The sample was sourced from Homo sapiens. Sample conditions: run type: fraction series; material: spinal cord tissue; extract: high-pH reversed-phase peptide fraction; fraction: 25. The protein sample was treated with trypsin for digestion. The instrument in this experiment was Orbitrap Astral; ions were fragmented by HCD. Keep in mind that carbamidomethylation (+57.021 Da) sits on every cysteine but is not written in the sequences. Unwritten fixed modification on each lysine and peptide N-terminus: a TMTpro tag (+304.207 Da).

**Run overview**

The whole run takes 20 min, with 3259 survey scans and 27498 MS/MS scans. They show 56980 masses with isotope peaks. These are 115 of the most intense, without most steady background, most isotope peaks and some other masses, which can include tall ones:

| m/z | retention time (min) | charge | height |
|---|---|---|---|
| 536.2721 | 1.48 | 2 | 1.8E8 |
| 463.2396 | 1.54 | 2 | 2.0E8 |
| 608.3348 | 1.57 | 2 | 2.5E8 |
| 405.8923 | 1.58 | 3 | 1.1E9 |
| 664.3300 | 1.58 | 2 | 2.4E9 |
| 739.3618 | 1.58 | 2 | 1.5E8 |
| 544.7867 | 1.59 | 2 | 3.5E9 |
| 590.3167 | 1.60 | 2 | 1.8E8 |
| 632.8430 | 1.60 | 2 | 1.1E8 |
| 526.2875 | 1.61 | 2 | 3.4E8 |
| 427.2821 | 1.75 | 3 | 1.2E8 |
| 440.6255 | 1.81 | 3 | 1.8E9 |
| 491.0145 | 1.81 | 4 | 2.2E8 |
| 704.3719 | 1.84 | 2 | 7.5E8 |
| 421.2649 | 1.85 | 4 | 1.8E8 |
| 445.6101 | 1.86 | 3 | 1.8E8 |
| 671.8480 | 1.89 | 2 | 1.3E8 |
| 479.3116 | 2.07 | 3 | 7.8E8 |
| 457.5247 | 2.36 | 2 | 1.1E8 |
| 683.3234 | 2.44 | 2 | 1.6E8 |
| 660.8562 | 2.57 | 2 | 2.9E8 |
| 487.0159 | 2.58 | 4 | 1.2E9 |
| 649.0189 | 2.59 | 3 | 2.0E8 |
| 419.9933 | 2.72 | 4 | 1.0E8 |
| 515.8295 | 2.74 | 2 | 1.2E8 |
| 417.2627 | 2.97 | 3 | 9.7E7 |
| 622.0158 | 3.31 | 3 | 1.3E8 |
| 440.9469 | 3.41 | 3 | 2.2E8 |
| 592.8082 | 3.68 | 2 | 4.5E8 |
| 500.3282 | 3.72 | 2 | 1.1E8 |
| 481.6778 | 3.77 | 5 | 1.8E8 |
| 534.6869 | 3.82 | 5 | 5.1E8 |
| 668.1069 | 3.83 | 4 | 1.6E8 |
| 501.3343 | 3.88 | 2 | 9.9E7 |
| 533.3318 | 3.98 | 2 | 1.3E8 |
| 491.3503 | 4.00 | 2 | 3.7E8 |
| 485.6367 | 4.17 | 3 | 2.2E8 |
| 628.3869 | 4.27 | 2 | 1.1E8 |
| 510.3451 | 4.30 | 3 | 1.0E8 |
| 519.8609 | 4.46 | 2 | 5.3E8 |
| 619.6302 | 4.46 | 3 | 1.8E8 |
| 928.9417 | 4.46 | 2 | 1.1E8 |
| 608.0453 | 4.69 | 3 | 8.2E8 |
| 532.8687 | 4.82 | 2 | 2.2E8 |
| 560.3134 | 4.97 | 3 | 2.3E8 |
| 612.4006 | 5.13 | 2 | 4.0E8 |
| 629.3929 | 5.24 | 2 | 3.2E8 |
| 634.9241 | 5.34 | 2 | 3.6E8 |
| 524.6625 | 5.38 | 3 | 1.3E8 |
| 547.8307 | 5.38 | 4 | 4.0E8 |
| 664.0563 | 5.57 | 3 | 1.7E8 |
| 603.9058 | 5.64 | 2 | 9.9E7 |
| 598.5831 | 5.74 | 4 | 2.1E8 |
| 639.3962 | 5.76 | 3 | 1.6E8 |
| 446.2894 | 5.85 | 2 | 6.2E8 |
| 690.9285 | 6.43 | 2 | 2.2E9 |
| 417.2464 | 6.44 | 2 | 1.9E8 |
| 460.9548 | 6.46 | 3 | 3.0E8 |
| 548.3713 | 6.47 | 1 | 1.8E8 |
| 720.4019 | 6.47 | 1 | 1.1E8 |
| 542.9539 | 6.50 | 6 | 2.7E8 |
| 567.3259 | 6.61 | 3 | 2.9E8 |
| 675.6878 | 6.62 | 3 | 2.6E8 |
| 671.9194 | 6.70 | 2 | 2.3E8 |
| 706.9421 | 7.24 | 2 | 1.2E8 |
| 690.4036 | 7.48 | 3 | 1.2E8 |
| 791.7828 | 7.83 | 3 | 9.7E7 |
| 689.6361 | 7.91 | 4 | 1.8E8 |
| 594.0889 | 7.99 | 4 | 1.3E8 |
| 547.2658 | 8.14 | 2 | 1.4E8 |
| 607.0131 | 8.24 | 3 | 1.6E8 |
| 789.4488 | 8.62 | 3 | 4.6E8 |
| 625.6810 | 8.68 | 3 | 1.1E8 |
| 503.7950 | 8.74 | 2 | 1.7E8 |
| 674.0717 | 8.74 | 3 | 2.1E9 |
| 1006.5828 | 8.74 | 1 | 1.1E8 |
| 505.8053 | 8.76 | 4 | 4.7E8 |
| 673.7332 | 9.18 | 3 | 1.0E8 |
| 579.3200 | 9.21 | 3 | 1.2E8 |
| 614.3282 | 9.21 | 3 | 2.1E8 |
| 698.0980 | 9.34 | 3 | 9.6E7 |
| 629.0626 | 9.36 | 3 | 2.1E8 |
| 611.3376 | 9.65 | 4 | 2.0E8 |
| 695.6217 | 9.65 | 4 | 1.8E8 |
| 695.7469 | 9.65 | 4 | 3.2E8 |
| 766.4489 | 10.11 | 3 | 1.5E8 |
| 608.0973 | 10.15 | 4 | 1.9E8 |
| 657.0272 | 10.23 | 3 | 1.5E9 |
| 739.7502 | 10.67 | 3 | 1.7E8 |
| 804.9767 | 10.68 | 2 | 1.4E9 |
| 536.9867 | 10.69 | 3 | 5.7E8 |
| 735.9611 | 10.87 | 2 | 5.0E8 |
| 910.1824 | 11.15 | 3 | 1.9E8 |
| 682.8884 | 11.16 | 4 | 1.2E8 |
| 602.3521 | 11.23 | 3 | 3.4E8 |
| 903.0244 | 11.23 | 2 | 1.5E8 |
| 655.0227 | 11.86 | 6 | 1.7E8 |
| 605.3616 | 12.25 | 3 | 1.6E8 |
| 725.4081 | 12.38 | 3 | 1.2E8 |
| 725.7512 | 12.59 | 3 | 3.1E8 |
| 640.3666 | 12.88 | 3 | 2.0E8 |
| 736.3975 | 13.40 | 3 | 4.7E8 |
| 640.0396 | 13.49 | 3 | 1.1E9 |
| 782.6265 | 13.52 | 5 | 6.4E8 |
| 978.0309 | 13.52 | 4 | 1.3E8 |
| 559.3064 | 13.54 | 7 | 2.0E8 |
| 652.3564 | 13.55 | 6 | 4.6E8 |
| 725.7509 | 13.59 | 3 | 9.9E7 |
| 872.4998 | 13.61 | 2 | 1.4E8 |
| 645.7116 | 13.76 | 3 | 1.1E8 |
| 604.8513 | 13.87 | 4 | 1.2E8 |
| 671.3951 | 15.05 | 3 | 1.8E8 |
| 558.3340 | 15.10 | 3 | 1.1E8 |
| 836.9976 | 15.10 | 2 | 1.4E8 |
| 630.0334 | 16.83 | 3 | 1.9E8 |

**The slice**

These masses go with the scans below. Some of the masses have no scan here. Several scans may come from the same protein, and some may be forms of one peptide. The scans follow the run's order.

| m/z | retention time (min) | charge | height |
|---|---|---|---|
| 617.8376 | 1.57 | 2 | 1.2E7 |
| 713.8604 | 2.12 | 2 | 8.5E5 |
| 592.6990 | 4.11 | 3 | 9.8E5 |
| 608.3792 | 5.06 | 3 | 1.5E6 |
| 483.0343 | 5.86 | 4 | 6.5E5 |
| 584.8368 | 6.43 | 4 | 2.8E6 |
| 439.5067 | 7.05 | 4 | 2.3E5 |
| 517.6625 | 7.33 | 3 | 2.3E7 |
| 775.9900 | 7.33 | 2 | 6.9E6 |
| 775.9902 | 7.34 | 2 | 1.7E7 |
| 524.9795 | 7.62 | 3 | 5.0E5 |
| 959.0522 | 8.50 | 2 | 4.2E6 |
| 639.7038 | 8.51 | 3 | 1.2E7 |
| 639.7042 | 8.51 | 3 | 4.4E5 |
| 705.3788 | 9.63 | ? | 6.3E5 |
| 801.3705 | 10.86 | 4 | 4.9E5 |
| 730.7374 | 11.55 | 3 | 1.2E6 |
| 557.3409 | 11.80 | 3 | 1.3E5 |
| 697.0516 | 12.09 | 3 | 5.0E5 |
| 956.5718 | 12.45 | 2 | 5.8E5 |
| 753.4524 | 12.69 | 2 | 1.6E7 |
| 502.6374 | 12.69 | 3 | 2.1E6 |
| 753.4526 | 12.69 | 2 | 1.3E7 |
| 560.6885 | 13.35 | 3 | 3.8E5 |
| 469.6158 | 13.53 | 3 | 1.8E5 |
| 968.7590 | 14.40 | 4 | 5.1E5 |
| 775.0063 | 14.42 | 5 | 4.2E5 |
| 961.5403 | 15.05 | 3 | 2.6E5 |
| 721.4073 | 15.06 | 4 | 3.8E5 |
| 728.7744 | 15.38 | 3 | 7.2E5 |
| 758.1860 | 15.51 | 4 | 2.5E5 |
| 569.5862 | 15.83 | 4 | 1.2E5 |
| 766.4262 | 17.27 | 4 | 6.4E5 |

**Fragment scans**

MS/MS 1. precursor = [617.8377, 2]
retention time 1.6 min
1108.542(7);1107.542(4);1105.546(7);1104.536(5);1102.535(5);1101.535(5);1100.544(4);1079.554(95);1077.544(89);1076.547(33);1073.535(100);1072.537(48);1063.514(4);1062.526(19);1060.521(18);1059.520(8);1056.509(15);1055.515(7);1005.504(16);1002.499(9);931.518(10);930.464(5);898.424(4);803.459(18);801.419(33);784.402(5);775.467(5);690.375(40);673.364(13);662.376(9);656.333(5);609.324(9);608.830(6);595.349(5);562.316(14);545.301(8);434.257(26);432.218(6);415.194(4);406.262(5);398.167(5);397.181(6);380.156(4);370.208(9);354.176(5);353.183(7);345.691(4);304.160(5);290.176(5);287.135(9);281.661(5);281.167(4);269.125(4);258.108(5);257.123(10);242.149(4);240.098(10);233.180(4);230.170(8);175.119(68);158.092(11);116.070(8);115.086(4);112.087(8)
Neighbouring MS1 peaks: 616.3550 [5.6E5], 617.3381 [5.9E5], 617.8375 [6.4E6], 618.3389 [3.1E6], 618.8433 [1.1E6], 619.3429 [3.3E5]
Sequence: EQQLQER (99%)
Peak labels:
- y1, 175.119
- y2, 304.160
- y3, 432.218
- y4, 545.301
- y5, 673.364
- y6, 801.419
- b1, 434.257
- b2, 562.316
- b3, 690.375
- b4, 803.459
- b5, 931.518
- y1-NH3, 158.092
- y2-NH3, 287.135
- y3-NH3, 415.194
- y5-NH3, 656.333
- y6-NH3, 784.402
- a1, 406.262
- a3, 662.376
- a4, 775.467
- precursor-H2O²⁺, 608.830
- precursor-NH3²⁺, 609.324
- internal QQL, 370.208
- imm. R-NH3, 112.087

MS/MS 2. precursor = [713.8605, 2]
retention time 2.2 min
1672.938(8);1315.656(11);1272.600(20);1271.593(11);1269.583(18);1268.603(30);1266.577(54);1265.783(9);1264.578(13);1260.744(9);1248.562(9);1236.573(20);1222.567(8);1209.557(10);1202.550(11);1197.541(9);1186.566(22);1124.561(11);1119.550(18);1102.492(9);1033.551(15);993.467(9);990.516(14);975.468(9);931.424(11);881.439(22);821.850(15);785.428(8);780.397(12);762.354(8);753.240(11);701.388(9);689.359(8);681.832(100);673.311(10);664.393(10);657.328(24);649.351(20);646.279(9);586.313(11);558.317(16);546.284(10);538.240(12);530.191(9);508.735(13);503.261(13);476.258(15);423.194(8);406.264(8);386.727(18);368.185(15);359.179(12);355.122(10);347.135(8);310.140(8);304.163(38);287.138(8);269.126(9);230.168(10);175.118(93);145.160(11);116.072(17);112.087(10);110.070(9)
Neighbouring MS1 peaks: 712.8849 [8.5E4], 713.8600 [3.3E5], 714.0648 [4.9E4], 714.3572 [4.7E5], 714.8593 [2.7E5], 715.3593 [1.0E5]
Sequence: ESQMTIEER (99%)
Peak labels:
- y1, 175.118
- y2, 304.163
- y4, 546.284
- y8, 993.467
- b3, 649.351
- b4, 780.397
- b5, 881.439
- y2-NH3, 287.138
- y8-H2O, 975.468
- a1, 406.264
- imm. R-NH3, 112.087

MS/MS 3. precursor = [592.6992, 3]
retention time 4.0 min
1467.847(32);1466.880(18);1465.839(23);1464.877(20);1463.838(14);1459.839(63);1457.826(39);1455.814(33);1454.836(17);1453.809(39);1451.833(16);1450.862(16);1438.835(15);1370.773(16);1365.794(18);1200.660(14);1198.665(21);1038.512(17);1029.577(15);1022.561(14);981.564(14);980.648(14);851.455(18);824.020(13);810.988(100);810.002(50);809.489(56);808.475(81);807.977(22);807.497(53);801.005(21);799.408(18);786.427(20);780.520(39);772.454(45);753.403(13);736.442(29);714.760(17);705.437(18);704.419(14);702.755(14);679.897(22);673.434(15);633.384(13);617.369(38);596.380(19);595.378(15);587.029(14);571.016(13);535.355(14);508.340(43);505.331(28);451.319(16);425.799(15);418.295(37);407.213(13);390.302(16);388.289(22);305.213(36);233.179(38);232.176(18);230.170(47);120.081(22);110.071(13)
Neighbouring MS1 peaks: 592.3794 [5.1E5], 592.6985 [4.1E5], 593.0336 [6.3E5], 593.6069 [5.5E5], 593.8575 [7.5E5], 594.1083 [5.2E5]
Sequence: LSAMEKGK (90%)
Peak labels:
- y1, 451.319
- y2, 508.340
- y4²⁺, 535.355
- y7²⁺, 679.897
- b1, 418.295
- b2, 505.331
- a1, 390.302
- precursor-NH3³⁺, 587.029
- cleaved tag, 305.213

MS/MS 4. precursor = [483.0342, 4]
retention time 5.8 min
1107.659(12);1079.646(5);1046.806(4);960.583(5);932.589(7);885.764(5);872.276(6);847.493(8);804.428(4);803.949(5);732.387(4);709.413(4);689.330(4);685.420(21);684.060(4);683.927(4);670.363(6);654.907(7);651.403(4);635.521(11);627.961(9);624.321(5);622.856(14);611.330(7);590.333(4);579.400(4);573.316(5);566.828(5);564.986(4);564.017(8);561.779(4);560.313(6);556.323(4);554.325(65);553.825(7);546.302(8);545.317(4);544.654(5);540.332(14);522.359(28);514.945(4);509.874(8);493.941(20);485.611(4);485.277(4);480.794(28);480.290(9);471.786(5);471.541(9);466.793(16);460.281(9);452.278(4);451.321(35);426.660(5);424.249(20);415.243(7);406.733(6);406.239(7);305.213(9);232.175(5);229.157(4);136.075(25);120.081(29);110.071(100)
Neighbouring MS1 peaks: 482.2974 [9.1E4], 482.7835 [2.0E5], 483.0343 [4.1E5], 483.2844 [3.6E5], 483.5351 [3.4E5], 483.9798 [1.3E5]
Sequence: RDAISIFHYAK (99%)
Peak labels:
- y1, 451.321
- y2, 522.359
- y3, 685.420
- y5²⁺, 485.277
- b5, 847.493
- b5²⁺, 424.249
- b6, 960.583
- b6²⁺, 480.794
- b7, 1107.659
- b7²⁺, 554.325
- b8²⁺, 622.856
- b5-H2O²⁺, 415.243
- b6-H2O²⁺, 471.786
- b7-H2O²⁺, 545.317
- a6, 932.589
- a7, 1079.646
- imm. H, 110.071
- imm. F, 120.081
- imm. Y, 136.075
- cleaved tag, 305.213

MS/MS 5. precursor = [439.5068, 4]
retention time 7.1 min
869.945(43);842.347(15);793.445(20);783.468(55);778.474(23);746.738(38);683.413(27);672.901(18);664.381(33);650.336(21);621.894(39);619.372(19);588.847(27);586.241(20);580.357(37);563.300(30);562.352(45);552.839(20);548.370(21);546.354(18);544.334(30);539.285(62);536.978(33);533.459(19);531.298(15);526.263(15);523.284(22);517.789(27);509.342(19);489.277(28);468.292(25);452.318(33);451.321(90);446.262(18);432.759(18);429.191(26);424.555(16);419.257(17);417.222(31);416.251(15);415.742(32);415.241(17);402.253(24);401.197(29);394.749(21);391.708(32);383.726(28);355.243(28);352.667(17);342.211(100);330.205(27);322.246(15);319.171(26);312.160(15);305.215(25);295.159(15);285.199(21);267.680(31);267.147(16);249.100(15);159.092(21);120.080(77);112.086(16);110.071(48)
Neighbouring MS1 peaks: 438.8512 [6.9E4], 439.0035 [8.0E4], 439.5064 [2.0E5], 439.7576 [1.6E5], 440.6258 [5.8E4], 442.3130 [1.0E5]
Sequence: LQHFFTPEK (98%)
Peak labels:
- y1, 451.321
- y2, 580.357
- y4, 778.474
- b2, 546.354
- b3, 683.413
- b3²⁺, 342.211
- b4²⁺, 415.742
- b5²⁺, 489.277
- y2-H2O, 562.352
- y3-H2O²⁺, 330.205
- b6-NH3²⁺, 531.298
- imm. H, 110.071
- imm. F, 120.080
- cleaved tag, 305.215

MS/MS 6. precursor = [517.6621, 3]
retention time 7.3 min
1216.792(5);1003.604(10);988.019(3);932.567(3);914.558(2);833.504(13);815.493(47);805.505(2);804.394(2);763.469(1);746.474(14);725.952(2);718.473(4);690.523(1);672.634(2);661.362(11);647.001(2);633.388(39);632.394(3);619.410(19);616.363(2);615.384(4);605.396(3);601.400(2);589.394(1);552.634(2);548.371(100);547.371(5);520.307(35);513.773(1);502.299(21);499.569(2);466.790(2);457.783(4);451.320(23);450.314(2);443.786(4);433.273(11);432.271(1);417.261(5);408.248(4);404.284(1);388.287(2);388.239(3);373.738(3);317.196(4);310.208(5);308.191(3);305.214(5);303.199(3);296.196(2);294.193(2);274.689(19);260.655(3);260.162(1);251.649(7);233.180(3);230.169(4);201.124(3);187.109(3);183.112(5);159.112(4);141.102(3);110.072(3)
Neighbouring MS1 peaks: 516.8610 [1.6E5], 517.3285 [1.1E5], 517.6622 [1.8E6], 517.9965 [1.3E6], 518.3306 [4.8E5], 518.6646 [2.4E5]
Sequence: QSLLSVAPK (99%)
Peak labels:
- y1, 451.320
- y2, 548.371
- y2²⁺, 274.689
- y3, 619.410
- y3²⁺, 310.208
- y4, 718.473
- y5, 805.505
- b1, 433.273
- b2, 520.307
- b3, 633.388
- b4, 746.474
- b5, 833.504
- b6, 932.567
- b7, 1003.604
- y3-H2O, 601.400
- b2-H2O, 502.299
- b3-H2O, 615.384
- b3-NH3, 616.363
- b5-H2O, 815.493
- b6-H2O, 914.558
- a3, 605.396
- internal SV-CO, 159.112
- internal SL-H2O, 183.112
- internal SV, 187.109
- internal SL, 201.124
- cleaved tag, 305.214

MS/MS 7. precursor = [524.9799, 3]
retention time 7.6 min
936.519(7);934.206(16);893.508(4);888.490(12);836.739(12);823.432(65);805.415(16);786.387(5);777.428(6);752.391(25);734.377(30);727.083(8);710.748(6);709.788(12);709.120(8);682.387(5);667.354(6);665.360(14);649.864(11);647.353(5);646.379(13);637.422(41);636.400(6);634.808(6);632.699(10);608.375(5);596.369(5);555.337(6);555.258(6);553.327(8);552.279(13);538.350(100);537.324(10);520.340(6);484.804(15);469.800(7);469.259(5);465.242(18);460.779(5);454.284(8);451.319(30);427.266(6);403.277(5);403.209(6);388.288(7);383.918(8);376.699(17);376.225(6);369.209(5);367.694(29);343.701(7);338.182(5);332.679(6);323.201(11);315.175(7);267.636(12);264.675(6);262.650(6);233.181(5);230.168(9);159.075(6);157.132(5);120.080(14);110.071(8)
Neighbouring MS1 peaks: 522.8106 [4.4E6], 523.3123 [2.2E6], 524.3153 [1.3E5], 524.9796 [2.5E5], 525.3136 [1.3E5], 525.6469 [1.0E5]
Sequence: CSLSALVSK (99%)
Peak labels:
- y1, 451.319
- y2, 538.350
- y3, 637.422
- b1, 465.242
- b2, 552.279
- b3, 665.360
- b4, 752.391
- b5, 823.432
- b6, 936.519
- y2-H2O, 520.340
- b3-H2O, 647.353
- b4-H2O, 734.377
- b5-H2O, 805.415
- internal SA, 159.075

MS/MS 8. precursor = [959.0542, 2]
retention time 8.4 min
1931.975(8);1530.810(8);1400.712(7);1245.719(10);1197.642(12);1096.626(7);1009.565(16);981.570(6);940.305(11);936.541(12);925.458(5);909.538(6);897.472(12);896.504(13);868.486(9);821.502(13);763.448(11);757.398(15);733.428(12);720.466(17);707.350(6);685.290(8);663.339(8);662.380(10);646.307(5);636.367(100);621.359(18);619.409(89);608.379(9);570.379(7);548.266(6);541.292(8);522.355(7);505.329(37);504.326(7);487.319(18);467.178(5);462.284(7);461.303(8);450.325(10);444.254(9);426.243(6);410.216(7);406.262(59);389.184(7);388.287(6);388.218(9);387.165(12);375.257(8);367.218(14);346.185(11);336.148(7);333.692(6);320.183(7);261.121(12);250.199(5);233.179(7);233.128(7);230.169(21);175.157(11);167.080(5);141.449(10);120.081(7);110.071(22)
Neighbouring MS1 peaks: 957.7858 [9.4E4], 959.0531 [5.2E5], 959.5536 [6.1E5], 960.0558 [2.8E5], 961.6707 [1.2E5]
Sequence: TVMPYISTTPAK (99%)
Peak labels:
- y2, 522.355
- y3, 619.409
- y4, 720.466
- y5, 821.502
- b1, 406.262
- b2, 505.329
- b3, 636.367
- b4, 733.428
- b5, 896.504
- b6, 1009.565
- b8, 1197.642
- b2-H2O, 487.319
- a3, 608.379
- a5, 868.486
- a6, 981.570
- internal PY-CO, 233.128
- internal PY, 261.121

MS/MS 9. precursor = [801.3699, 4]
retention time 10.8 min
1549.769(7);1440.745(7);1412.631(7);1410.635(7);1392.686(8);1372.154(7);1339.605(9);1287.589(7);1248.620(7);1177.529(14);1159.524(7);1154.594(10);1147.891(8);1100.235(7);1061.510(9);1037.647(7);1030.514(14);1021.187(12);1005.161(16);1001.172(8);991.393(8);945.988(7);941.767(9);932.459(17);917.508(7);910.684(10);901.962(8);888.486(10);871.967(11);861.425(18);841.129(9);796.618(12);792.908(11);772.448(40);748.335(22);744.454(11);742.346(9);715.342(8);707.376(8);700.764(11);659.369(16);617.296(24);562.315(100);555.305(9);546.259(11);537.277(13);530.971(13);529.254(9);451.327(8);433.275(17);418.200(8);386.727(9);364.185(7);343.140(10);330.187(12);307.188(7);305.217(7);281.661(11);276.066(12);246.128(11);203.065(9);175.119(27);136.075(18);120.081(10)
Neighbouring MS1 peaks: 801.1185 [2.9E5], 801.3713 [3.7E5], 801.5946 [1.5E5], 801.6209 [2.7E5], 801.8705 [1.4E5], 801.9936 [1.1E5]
Sequence: QEPLGSDSEGVN[Deamidated]CLAYDEAIMAQQDR selected as M+1 (90%)
Peak labels:
- y1, 175.119
- y3, 418.200
- y4, 546.259
- y5, 617.296
- y6, 748.335
- y7, 861.425
- y8, 932.459
- y9, 1061.510
- y11, 1339.605
- y12, 1410.635
- b1, 433.275
- b2, 562.315
- b3, 659.369
- b4, 772.448
- y10-NH3, 1159.524
- b10-NH3, 1287.589
- a4, 744.454
- precursor-H2O⁴⁺, 796.618
- internal SD, 203.065
- internal N[Deamidated]C, 276.066
- imm. Y, 136.075

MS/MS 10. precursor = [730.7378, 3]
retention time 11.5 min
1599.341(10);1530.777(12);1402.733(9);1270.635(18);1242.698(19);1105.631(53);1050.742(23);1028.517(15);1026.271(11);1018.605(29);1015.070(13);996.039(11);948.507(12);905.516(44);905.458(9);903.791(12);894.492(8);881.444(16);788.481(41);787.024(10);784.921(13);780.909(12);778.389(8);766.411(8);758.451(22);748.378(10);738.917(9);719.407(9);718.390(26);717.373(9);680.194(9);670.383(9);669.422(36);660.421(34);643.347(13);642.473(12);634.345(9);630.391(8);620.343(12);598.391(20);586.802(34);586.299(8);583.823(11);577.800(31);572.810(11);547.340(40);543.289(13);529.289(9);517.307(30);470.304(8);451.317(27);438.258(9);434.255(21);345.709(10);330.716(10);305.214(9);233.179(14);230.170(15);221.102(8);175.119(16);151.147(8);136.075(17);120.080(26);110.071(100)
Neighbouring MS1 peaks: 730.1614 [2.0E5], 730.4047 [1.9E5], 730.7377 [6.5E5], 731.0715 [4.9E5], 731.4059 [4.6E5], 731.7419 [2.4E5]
Sequence: EILQCHSLFQIALASR (99%)
Peak labels:
- y1, 175.119
- y5, 517.307
- y6, 630.391
- y7, 758.451
- y8, 905.516
- y9, 1018.605
- y10, 1105.631
- y11, 1242.698
- y12, 1402.733
- y13, 1530.777
- b1, 434.255
- b2, 547.340
- b3, 660.421
- b4, 788.481
- b5, 948.507
- b6²⁺, 543.289
- b7²⁺, 586.802
- b8²⁺, 643.347
- b10²⁺, 780.909
- b7-H2O²⁺, 577.800
- b8-H2O²⁺, 634.345
- imm. H, 110.071
- imm. F, 120.080
- cleaved tag, 305.214

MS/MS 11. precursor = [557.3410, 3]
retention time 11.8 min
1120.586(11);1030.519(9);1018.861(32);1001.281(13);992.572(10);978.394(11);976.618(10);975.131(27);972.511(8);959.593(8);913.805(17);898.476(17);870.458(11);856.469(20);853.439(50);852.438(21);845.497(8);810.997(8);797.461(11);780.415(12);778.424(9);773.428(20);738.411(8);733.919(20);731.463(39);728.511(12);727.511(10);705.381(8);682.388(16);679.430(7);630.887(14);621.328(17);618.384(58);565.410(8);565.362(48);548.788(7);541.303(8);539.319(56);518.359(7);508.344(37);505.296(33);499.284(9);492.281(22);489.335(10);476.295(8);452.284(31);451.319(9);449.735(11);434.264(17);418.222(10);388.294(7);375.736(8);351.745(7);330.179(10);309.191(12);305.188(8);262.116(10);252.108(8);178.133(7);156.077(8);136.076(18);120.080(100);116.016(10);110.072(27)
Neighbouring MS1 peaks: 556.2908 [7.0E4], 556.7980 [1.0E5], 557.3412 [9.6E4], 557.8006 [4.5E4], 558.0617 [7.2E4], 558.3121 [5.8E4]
Sequence: EALLFNLGGK (99%)
Peak labels:
- y1, 451.319
- y2, 508.344
- y3, 565.362
- b1, 434.264
- b2, 505.296
- b3, 618.384
- b4, 731.463
- b6, 992.572
- imm. F, 120.080

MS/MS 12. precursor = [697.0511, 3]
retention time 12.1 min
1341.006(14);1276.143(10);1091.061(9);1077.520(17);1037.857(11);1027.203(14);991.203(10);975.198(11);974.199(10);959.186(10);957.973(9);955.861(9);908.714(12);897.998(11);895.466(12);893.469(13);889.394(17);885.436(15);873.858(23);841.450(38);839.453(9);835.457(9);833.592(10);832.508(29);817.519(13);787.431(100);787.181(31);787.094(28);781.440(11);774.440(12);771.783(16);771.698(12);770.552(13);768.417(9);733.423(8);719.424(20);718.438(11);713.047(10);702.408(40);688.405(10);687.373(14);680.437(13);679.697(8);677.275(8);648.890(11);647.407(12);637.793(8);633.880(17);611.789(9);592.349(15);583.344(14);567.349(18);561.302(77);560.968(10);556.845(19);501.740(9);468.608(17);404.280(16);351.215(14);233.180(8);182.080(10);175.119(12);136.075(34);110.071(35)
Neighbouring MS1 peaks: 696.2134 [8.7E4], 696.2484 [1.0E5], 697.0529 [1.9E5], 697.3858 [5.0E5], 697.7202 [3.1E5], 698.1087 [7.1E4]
Sequence: VYLLYRPGHYDILY (99%)
Peak labels:
- y1, 182.080
- b1, 404.280
- b2, 567.349
- b3, 680.437
- b6²⁺, 556.845
- b8²⁺, 633.880
- b9²⁺, 702.408
- b11²⁺, 841.450
- b12²⁺, 897.998
- imm. H, 110.071
- imm. Y, 136.075

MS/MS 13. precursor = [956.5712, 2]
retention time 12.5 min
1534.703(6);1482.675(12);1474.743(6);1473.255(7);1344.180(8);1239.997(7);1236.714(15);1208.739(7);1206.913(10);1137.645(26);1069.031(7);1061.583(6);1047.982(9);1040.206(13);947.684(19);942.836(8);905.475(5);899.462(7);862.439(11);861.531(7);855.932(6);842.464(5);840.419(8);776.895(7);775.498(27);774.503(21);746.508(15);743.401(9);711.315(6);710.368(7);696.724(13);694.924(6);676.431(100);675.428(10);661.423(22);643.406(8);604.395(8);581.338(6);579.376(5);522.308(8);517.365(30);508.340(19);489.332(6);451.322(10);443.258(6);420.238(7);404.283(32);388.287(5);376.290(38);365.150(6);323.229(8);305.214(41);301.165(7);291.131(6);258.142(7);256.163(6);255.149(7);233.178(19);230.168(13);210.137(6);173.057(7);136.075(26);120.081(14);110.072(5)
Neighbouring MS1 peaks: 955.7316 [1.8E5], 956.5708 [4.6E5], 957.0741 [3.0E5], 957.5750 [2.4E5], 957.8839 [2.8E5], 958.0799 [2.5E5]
Sequence: VLSGISFEVPAGK (99%)
Peak labels:
- y1, 451.322
- y2, 508.340
- y3, 579.376
- y4, 676.431
- y5, 775.498
- b1, 404.283
- b2, 517.365
- b3, 604.395
- b4, 661.423
- b5, 774.503
- b6, 861.531
- b8, 1137.645
- b9, 1236.714
- b4-H2O, 643.406
- a1, 376.290
- a5, 746.508
- internal LSG, 258.142
- imm. F, 120.081
- cleaved tag, 305.214

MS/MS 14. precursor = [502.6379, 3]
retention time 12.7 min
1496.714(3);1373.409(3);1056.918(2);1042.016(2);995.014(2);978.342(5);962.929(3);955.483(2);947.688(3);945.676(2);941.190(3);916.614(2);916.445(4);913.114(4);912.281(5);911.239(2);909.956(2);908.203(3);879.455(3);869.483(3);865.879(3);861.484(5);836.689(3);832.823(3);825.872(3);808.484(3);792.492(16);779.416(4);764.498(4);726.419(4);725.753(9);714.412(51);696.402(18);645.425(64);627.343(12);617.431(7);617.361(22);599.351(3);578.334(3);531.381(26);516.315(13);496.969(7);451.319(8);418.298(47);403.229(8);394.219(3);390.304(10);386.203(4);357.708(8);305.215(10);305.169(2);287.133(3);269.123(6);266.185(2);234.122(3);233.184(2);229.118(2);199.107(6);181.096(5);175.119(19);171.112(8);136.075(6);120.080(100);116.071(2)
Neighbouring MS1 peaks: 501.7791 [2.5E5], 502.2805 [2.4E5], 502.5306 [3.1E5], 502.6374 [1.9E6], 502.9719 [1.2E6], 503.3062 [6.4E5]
Sequence: LLNFPTIVER (99%)
Peak labels:
- y1, 175.119
- y3, 403.229
- y4, 516.315
- y5, 617.361
- y6, 714.412
- y6²⁺, 357.708
- y7, 861.484
- b1, 418.298
- b2, 531.381
- b3, 645.425
- b4, 792.492
- y2-NH3, 287.133
- y3-NH3, 386.203
- y5-H2O, 599.351
- y6-H2O, 696.402
- a1, 390.304
- a3, 617.431
- a4, 764.498
- internal PT-CO, 171.112
- internal PT-H2O, 181.096
- internal PT, 199.107
- internal VE, 229.118
- imm. F, 120.080
- cleaved tag, 305.215

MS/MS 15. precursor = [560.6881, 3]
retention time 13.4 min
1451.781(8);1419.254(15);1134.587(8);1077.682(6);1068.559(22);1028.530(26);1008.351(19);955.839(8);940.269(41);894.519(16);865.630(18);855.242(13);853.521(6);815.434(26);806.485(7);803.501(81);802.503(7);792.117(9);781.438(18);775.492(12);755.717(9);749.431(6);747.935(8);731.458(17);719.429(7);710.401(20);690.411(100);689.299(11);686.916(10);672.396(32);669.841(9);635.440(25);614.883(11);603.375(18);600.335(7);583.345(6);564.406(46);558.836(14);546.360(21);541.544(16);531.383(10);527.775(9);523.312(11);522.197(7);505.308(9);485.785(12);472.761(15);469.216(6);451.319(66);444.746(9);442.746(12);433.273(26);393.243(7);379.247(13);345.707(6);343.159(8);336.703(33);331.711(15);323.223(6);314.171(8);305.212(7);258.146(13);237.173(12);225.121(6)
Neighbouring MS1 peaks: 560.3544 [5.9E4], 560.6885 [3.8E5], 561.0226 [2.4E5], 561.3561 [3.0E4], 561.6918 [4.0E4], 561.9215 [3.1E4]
Sequence: QLGSLIEALK (99%)
Peak labels:
- y1, 451.319
- y2, 564.406
- y3, 635.440
- y7, 1077.682
- b1, 433.273
- b2, 546.360
- b3, 603.375
- b4, 690.411
- b5, 803.501
- b4-H2O, 672.396
- internal LGS, 258.146
- internal IEA, 314.171
- cleaved tag, 305.212

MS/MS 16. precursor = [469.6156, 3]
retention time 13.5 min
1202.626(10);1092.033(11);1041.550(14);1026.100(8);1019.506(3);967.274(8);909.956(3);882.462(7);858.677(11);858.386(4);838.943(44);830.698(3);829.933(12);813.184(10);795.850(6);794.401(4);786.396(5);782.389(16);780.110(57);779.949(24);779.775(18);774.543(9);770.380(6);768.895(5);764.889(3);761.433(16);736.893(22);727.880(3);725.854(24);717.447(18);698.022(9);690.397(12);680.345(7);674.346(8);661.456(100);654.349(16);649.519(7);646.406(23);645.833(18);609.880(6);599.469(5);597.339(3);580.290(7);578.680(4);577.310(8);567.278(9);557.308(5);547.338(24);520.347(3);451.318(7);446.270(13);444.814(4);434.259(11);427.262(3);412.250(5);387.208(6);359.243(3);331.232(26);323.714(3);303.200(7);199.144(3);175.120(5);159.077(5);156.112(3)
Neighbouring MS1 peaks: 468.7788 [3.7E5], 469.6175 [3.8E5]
Sequence: ELVALMSAIR (99%)
Peak labels:
- y1, 175.120
- y3, 359.243
- y4, 446.270
- y5, 577.310
- y6, 690.397
- y7, 761.433
- b1, 434.259
- b2, 547.338
- b3, 646.406
- b4, 717.447

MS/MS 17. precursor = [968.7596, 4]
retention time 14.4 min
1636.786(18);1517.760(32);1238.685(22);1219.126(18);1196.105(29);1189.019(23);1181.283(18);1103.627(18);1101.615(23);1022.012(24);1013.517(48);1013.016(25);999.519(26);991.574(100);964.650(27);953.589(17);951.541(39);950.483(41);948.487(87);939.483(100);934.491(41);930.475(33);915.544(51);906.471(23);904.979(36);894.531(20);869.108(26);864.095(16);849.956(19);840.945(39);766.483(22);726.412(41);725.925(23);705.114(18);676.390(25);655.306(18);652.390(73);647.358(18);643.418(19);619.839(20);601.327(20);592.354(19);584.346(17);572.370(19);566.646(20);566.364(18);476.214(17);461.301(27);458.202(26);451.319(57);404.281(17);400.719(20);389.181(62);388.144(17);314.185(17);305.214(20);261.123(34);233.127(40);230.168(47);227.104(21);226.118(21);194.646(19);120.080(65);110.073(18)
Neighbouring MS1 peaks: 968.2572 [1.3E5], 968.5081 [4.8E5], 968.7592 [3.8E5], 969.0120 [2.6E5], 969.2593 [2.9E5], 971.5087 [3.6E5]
Sequence: FNVLHWHIVDDQSFPYQSITFPELSNK selected as M+2 (99%)
Peak labels:
- y1, 451.319
- y3, 652.390
- y5, 894.531
- y6, 991.574
- b5, 915.544
- b6, 1101.615
- b7, 1238.685
- b7²⁺, 619.839
- b8²⁺, 676.390
- b9²⁺, 725.925
- b11²⁺, 840.945
- b12²⁺, 904.979
- b13²⁺, 948.487
- b14²⁺, 1022.012
- b13-H2O²⁺, 939.483
- b14-H2O²⁺, 1013.016
- b14-NH3²⁺, 1013.517
- internal PE, 227.104
- internal PY-CO, 233.127
- internal PY, 261.123
- internal PYQ, 389.181
- internal PYQS, 476.214
- imm. H, 110.073
- imm. F, 120.080
- cleaved tag, 305.214

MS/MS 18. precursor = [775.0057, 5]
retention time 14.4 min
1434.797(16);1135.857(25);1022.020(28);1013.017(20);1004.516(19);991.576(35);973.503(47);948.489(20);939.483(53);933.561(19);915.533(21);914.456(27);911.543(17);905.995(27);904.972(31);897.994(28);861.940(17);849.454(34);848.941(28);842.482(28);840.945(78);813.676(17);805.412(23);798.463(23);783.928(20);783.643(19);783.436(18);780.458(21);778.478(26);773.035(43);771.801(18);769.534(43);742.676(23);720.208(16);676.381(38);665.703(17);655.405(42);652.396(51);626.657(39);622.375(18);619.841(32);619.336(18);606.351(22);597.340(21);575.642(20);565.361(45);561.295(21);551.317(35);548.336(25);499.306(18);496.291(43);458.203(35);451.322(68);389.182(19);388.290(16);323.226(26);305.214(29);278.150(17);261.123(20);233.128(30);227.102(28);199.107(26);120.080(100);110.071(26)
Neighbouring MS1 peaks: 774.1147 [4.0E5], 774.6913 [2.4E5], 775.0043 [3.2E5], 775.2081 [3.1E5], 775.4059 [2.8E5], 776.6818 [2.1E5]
Sequence: FNVLHWHIVDDQSFPYQSITFPELSNK selected as M+1 (90%); alternatively FNVLHWHIVDDQSFPYQ[Deamidated]SITFPELSNK (10%)
Deamidation and a 13C precursor both add about 1 Da.
Peak labels (top candidate):
- y1, 451.322
- y2, 565.361
- y3, 652.396
- y6, 991.576
- y6²⁺, 496.291
- b4, 778.478
- b5, 915.533
- b6²⁺, 551.317
- b7²⁺, 619.841
- b8²⁺, 676.381
- b10²⁺, 783.436
- b11²⁺, 840.945
- b12²⁺, 904.972
- b13²⁺, 948.489
- b14²⁺, 1022.020
- y2-NH3, 548.336
- b13-H2O²⁺, 939.483
- b14-H2O²⁺, 1013.017
- internal PE-CO, 199.107
- internal PE, 227.102
- internal PY-CO, 233.128
- internal PY, 261.123
- internal PYQ, 389.182
- imm. H, 110.071
- imm. F, 120.080
- cleaved tag, 305.214

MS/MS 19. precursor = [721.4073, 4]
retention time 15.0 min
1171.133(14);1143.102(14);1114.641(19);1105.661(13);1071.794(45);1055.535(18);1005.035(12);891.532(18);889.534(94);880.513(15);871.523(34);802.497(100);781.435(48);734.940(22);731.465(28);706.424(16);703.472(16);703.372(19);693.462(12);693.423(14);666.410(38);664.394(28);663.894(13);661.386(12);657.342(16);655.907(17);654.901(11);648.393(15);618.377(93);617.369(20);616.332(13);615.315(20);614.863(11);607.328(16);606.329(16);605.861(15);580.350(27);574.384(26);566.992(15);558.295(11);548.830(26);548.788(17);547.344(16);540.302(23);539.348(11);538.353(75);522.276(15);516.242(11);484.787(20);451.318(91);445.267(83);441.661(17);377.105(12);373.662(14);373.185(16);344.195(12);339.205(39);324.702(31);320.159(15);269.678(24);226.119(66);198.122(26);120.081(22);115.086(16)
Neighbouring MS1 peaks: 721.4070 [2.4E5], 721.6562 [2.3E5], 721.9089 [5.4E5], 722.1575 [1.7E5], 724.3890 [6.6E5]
Sequence: LEALASPQIVAAFTSQAVDQSK (99%)
Peak labels:
- y1, 451.318
- y2, 538.353
- y2²⁺, 269.678
- y3, 666.410
- y4, 781.435
- y5, 880.513
- y7²⁺, 540.302
- b2, 547.344
- b3, 618.377
- b4, 731.465
- b5, 802.497
- b6, 889.534
- b8, 1114.641
- y3-H2O, 648.393
- y3-H2O²⁺, 324.702
- b6-H2O, 871.523
- internal PQ-CO, 198.122
- internal PQ, 226.119
- internal AFT, 320.159
- internal PQI, 339.205
- imm. F, 120.081

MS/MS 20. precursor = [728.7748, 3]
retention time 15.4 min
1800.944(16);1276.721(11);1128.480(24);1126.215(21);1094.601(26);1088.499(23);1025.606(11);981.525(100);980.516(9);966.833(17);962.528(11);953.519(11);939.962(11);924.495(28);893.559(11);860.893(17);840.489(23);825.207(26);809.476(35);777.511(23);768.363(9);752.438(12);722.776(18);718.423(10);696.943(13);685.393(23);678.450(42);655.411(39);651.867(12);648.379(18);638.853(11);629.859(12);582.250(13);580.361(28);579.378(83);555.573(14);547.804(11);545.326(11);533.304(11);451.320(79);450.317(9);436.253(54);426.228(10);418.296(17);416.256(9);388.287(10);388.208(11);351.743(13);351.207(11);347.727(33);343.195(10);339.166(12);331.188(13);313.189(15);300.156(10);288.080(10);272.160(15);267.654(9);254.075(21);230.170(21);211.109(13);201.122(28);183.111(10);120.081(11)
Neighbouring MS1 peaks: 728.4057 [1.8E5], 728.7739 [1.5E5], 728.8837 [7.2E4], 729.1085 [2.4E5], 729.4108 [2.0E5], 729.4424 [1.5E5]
Sequence: IYIDDGLISLVVQK (99%)
Peak labels:
- y1, 451.320
- y2, 579.378
- y3, 678.450
- y4, 777.511
- b1, 418.296
- b4, 809.476
- b5, 924.495
- b6, 981.525
- b7, 1094.601
- b9-H2O, 1276.721
- precursor-H2O³⁺, 722.776

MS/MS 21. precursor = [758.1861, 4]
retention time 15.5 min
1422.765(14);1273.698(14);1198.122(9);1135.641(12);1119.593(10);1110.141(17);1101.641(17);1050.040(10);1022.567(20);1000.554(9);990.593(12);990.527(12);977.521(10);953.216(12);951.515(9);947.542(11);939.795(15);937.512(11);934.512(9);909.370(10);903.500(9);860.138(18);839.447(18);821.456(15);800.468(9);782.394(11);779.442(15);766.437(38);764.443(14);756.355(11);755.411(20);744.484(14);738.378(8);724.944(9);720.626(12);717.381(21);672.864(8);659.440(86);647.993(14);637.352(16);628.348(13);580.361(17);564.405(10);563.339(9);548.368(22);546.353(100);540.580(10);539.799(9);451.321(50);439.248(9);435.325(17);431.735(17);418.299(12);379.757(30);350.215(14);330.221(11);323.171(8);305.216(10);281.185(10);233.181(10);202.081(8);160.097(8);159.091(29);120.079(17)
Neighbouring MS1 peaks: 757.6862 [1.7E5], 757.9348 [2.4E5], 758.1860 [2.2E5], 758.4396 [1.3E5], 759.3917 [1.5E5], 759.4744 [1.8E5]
Sequence: LQLVVEN[Deamidated]SAQRVIHLAGQWEK selected as M+2 (85%)
Peak labels:
- y1, 451.321
- y2, 580.361
- y3, 766.437
- y5, 951.515
- y6, 1022.567
- y7, 1135.641
- b1, 418.299
- b2, 546.353
- b3, 659.440
- b7, 1101.641
- y2-NH3, 563.339
- y4-NH3²⁺, 439.248
- y5-NH3, 934.512
- y8-NH3²⁺, 628.348
- internal VIH, 350.215
- imm. W, 159.091
- cleaved tag, 305.216

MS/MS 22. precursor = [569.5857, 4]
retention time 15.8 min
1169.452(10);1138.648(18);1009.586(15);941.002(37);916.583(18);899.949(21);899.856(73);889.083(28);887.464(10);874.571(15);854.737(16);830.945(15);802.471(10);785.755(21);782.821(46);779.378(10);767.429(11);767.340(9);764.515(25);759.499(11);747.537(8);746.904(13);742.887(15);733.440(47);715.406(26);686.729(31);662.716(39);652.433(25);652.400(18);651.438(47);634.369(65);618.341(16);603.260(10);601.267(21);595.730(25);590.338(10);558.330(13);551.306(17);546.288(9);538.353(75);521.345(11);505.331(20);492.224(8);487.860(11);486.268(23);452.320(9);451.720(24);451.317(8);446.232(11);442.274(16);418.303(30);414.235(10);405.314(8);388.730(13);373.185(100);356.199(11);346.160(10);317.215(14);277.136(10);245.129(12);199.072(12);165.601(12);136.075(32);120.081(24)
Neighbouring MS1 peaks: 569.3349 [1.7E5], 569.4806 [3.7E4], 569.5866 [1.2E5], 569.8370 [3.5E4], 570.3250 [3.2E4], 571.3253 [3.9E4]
Sequence: LSEVIYEPFQLLSK selected as M+1 (99%)
Peak labels:
- y1, 451.317
- y2, 538.353
- y3, 651.438
- y4, 764.515
- b1, 418.303
- b2, 505.331
- b3, 634.369
- b4, 733.440
- b6, 1009.586
- b7, 1138.648
- y3-H2O²⁺, 317.215
- y5-H2O, 874.571
- internal PFQ, 373.185
- internal PFQL, 486.268
- imm. F, 120.081
- imm. Y, 136.075

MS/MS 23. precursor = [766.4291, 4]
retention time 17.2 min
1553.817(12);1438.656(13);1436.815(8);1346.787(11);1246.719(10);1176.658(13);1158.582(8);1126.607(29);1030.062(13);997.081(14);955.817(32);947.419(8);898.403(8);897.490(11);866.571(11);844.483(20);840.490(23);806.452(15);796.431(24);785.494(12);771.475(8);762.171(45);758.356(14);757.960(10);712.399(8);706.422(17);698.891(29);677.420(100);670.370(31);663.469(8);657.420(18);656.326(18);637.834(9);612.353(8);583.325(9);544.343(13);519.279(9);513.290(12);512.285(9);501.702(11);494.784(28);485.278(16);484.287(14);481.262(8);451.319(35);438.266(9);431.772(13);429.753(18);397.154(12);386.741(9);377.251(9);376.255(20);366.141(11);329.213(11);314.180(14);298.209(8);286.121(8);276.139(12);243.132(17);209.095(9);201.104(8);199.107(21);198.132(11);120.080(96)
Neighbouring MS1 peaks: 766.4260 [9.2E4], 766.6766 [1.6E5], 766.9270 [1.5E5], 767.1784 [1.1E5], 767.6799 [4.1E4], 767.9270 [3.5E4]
Sequence: APALGGSFAGLQPMGLLWALEPEK selected as M+1 (45%); alternatively APALGGSFAGLEPMGLLWALEPEK (40%)
More than one peptide fits the precursor and some of the fragments.
Peak labels (top candidate):
- y1, 451.319
- y3, 677.420
- y4, 806.452
- y7, 1176.658
- y12²⁺, 844.483
- b1, 376.255
- b3, 544.343
- b4, 657.420
- b6, 771.475
- b11, 1246.719
- b7-H2O, 840.490
- imm. F, 120.080

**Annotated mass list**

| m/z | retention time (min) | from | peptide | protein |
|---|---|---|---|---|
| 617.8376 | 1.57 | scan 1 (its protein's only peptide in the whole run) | EQQLQER | EEA1 (rests on one peptide) |
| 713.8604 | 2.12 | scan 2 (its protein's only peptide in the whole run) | ESQMTIEER | SVIL (rests on one peptide) |
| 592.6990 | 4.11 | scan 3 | LSAMEKGK | MPZ |
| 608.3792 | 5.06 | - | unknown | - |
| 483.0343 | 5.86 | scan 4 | RDAISIFHYAK | MPZ |
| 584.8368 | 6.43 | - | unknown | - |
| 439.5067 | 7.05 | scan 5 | LQHFFTPEK | ARHGEF10 |
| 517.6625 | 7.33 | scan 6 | QSLLSVAPK | ABAT |
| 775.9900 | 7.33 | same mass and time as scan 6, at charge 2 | QSLLSVAPK | ABAT |
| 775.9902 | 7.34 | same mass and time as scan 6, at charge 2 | QSLLSVAPK | ABAT |
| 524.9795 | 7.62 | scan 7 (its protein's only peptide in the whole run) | CSLSALVSK | TEX2 (rests on one peptide) |
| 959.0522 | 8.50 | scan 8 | TVMPYISTTPAK | ITGB1 |
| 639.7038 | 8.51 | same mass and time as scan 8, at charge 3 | TVMPYISTTPAK | ITGB1 |
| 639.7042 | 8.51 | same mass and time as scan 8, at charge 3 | TVMPYISTTPAK | ITGB1 |
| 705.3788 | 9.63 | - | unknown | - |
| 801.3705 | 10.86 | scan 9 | QEPLGSDSEGVN[Deamidated]CLAYDEAIMAQQDR selected as M+1 | OTUB1 |
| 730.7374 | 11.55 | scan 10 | EILQCHSLFQIALASR | ARHGEF10 |
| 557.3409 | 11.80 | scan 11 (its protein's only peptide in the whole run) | EALLFNLGGK | CYB561 (rests on one peptide) |
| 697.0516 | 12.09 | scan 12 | VYLLYRPGHYDILY | OTUB1 |
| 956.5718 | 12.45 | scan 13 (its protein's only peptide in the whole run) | VLSGISFEVPAGK | ABCB7 (rests on one peptide) |
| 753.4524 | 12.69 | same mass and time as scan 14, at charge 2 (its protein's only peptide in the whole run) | LLNFPTIVER | GET3 (rests on one peptide) |
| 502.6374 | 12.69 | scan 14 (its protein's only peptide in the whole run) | LLNFPTIVER | GET3 (rests on one peptide) |
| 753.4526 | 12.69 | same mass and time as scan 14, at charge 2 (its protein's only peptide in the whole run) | LLNFPTIVER | GET3 (rests on one peptide) |
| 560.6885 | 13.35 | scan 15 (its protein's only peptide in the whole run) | QLGSLIEALK | TRIM38 (rests on one peptide) |
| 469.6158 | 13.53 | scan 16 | ELVALMSAIR | LTA4H |
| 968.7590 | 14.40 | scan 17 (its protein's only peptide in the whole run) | FNVLHWHIVDDQSFPYQSITFPELSNK selected as M+2 | HEXB (rests on one peptide) |
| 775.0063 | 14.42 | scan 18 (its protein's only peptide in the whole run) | FNVLHWHIVDDQSFPYQSITFPELSNK selected as M+1 | HEXB (rests on one peptide) |
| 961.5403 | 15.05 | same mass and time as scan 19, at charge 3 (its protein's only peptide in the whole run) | LEALASPQIVAAFTSQAVDQSK | COG7 (rests on one peptide) |
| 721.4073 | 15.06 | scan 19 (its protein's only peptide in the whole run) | LEALASPQIVAAFTSQAVDQSK | COG7 (rests on one peptide) |
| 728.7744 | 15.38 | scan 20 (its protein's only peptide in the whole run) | IYIDDGLISLVVQK | PKLR (rests on one peptide) |
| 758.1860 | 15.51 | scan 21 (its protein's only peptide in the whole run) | LQLVVEN[Deamidated]SAQRVIHLAGQWEK selected as M+2 | CCDC22 (rests on one peptide) |
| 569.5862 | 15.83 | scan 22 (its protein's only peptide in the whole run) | LSEVIYEPFQLLSK selected as M+1 | TEX2 (rests on one peptide) |
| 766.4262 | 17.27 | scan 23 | APALGGSFAGLQPMGLLWALEPEK selected as M+1 (only a guess) | - |

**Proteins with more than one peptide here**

- Scans 3 and 4: 2 peptides of Myelin protein P0 (MPZ, P25189). These scans cover residues 74-84 and 194-201 of its 248 residues.
- Scans 5 and 10: 2 peptides of Rho guanine nucleotide exchange factor 10 (ARHGEF10, O15013). These scans cover residues 473-488 and 1014-1022 of its 1369 residues.
- Scans 7 and 22: 2 peptides of Testis-expressed protein 2 (TEX2, Q8IWB9). These scans cover residues 294-307 and 405-413 of its 1127 residues.
- Scans 9 and 12: 2 peptides of Ubiquitin thioesterase OTUB1 (OTUB1, Q96FW1). These scans cover residues 11-36 and 257-270 of its 271 residues.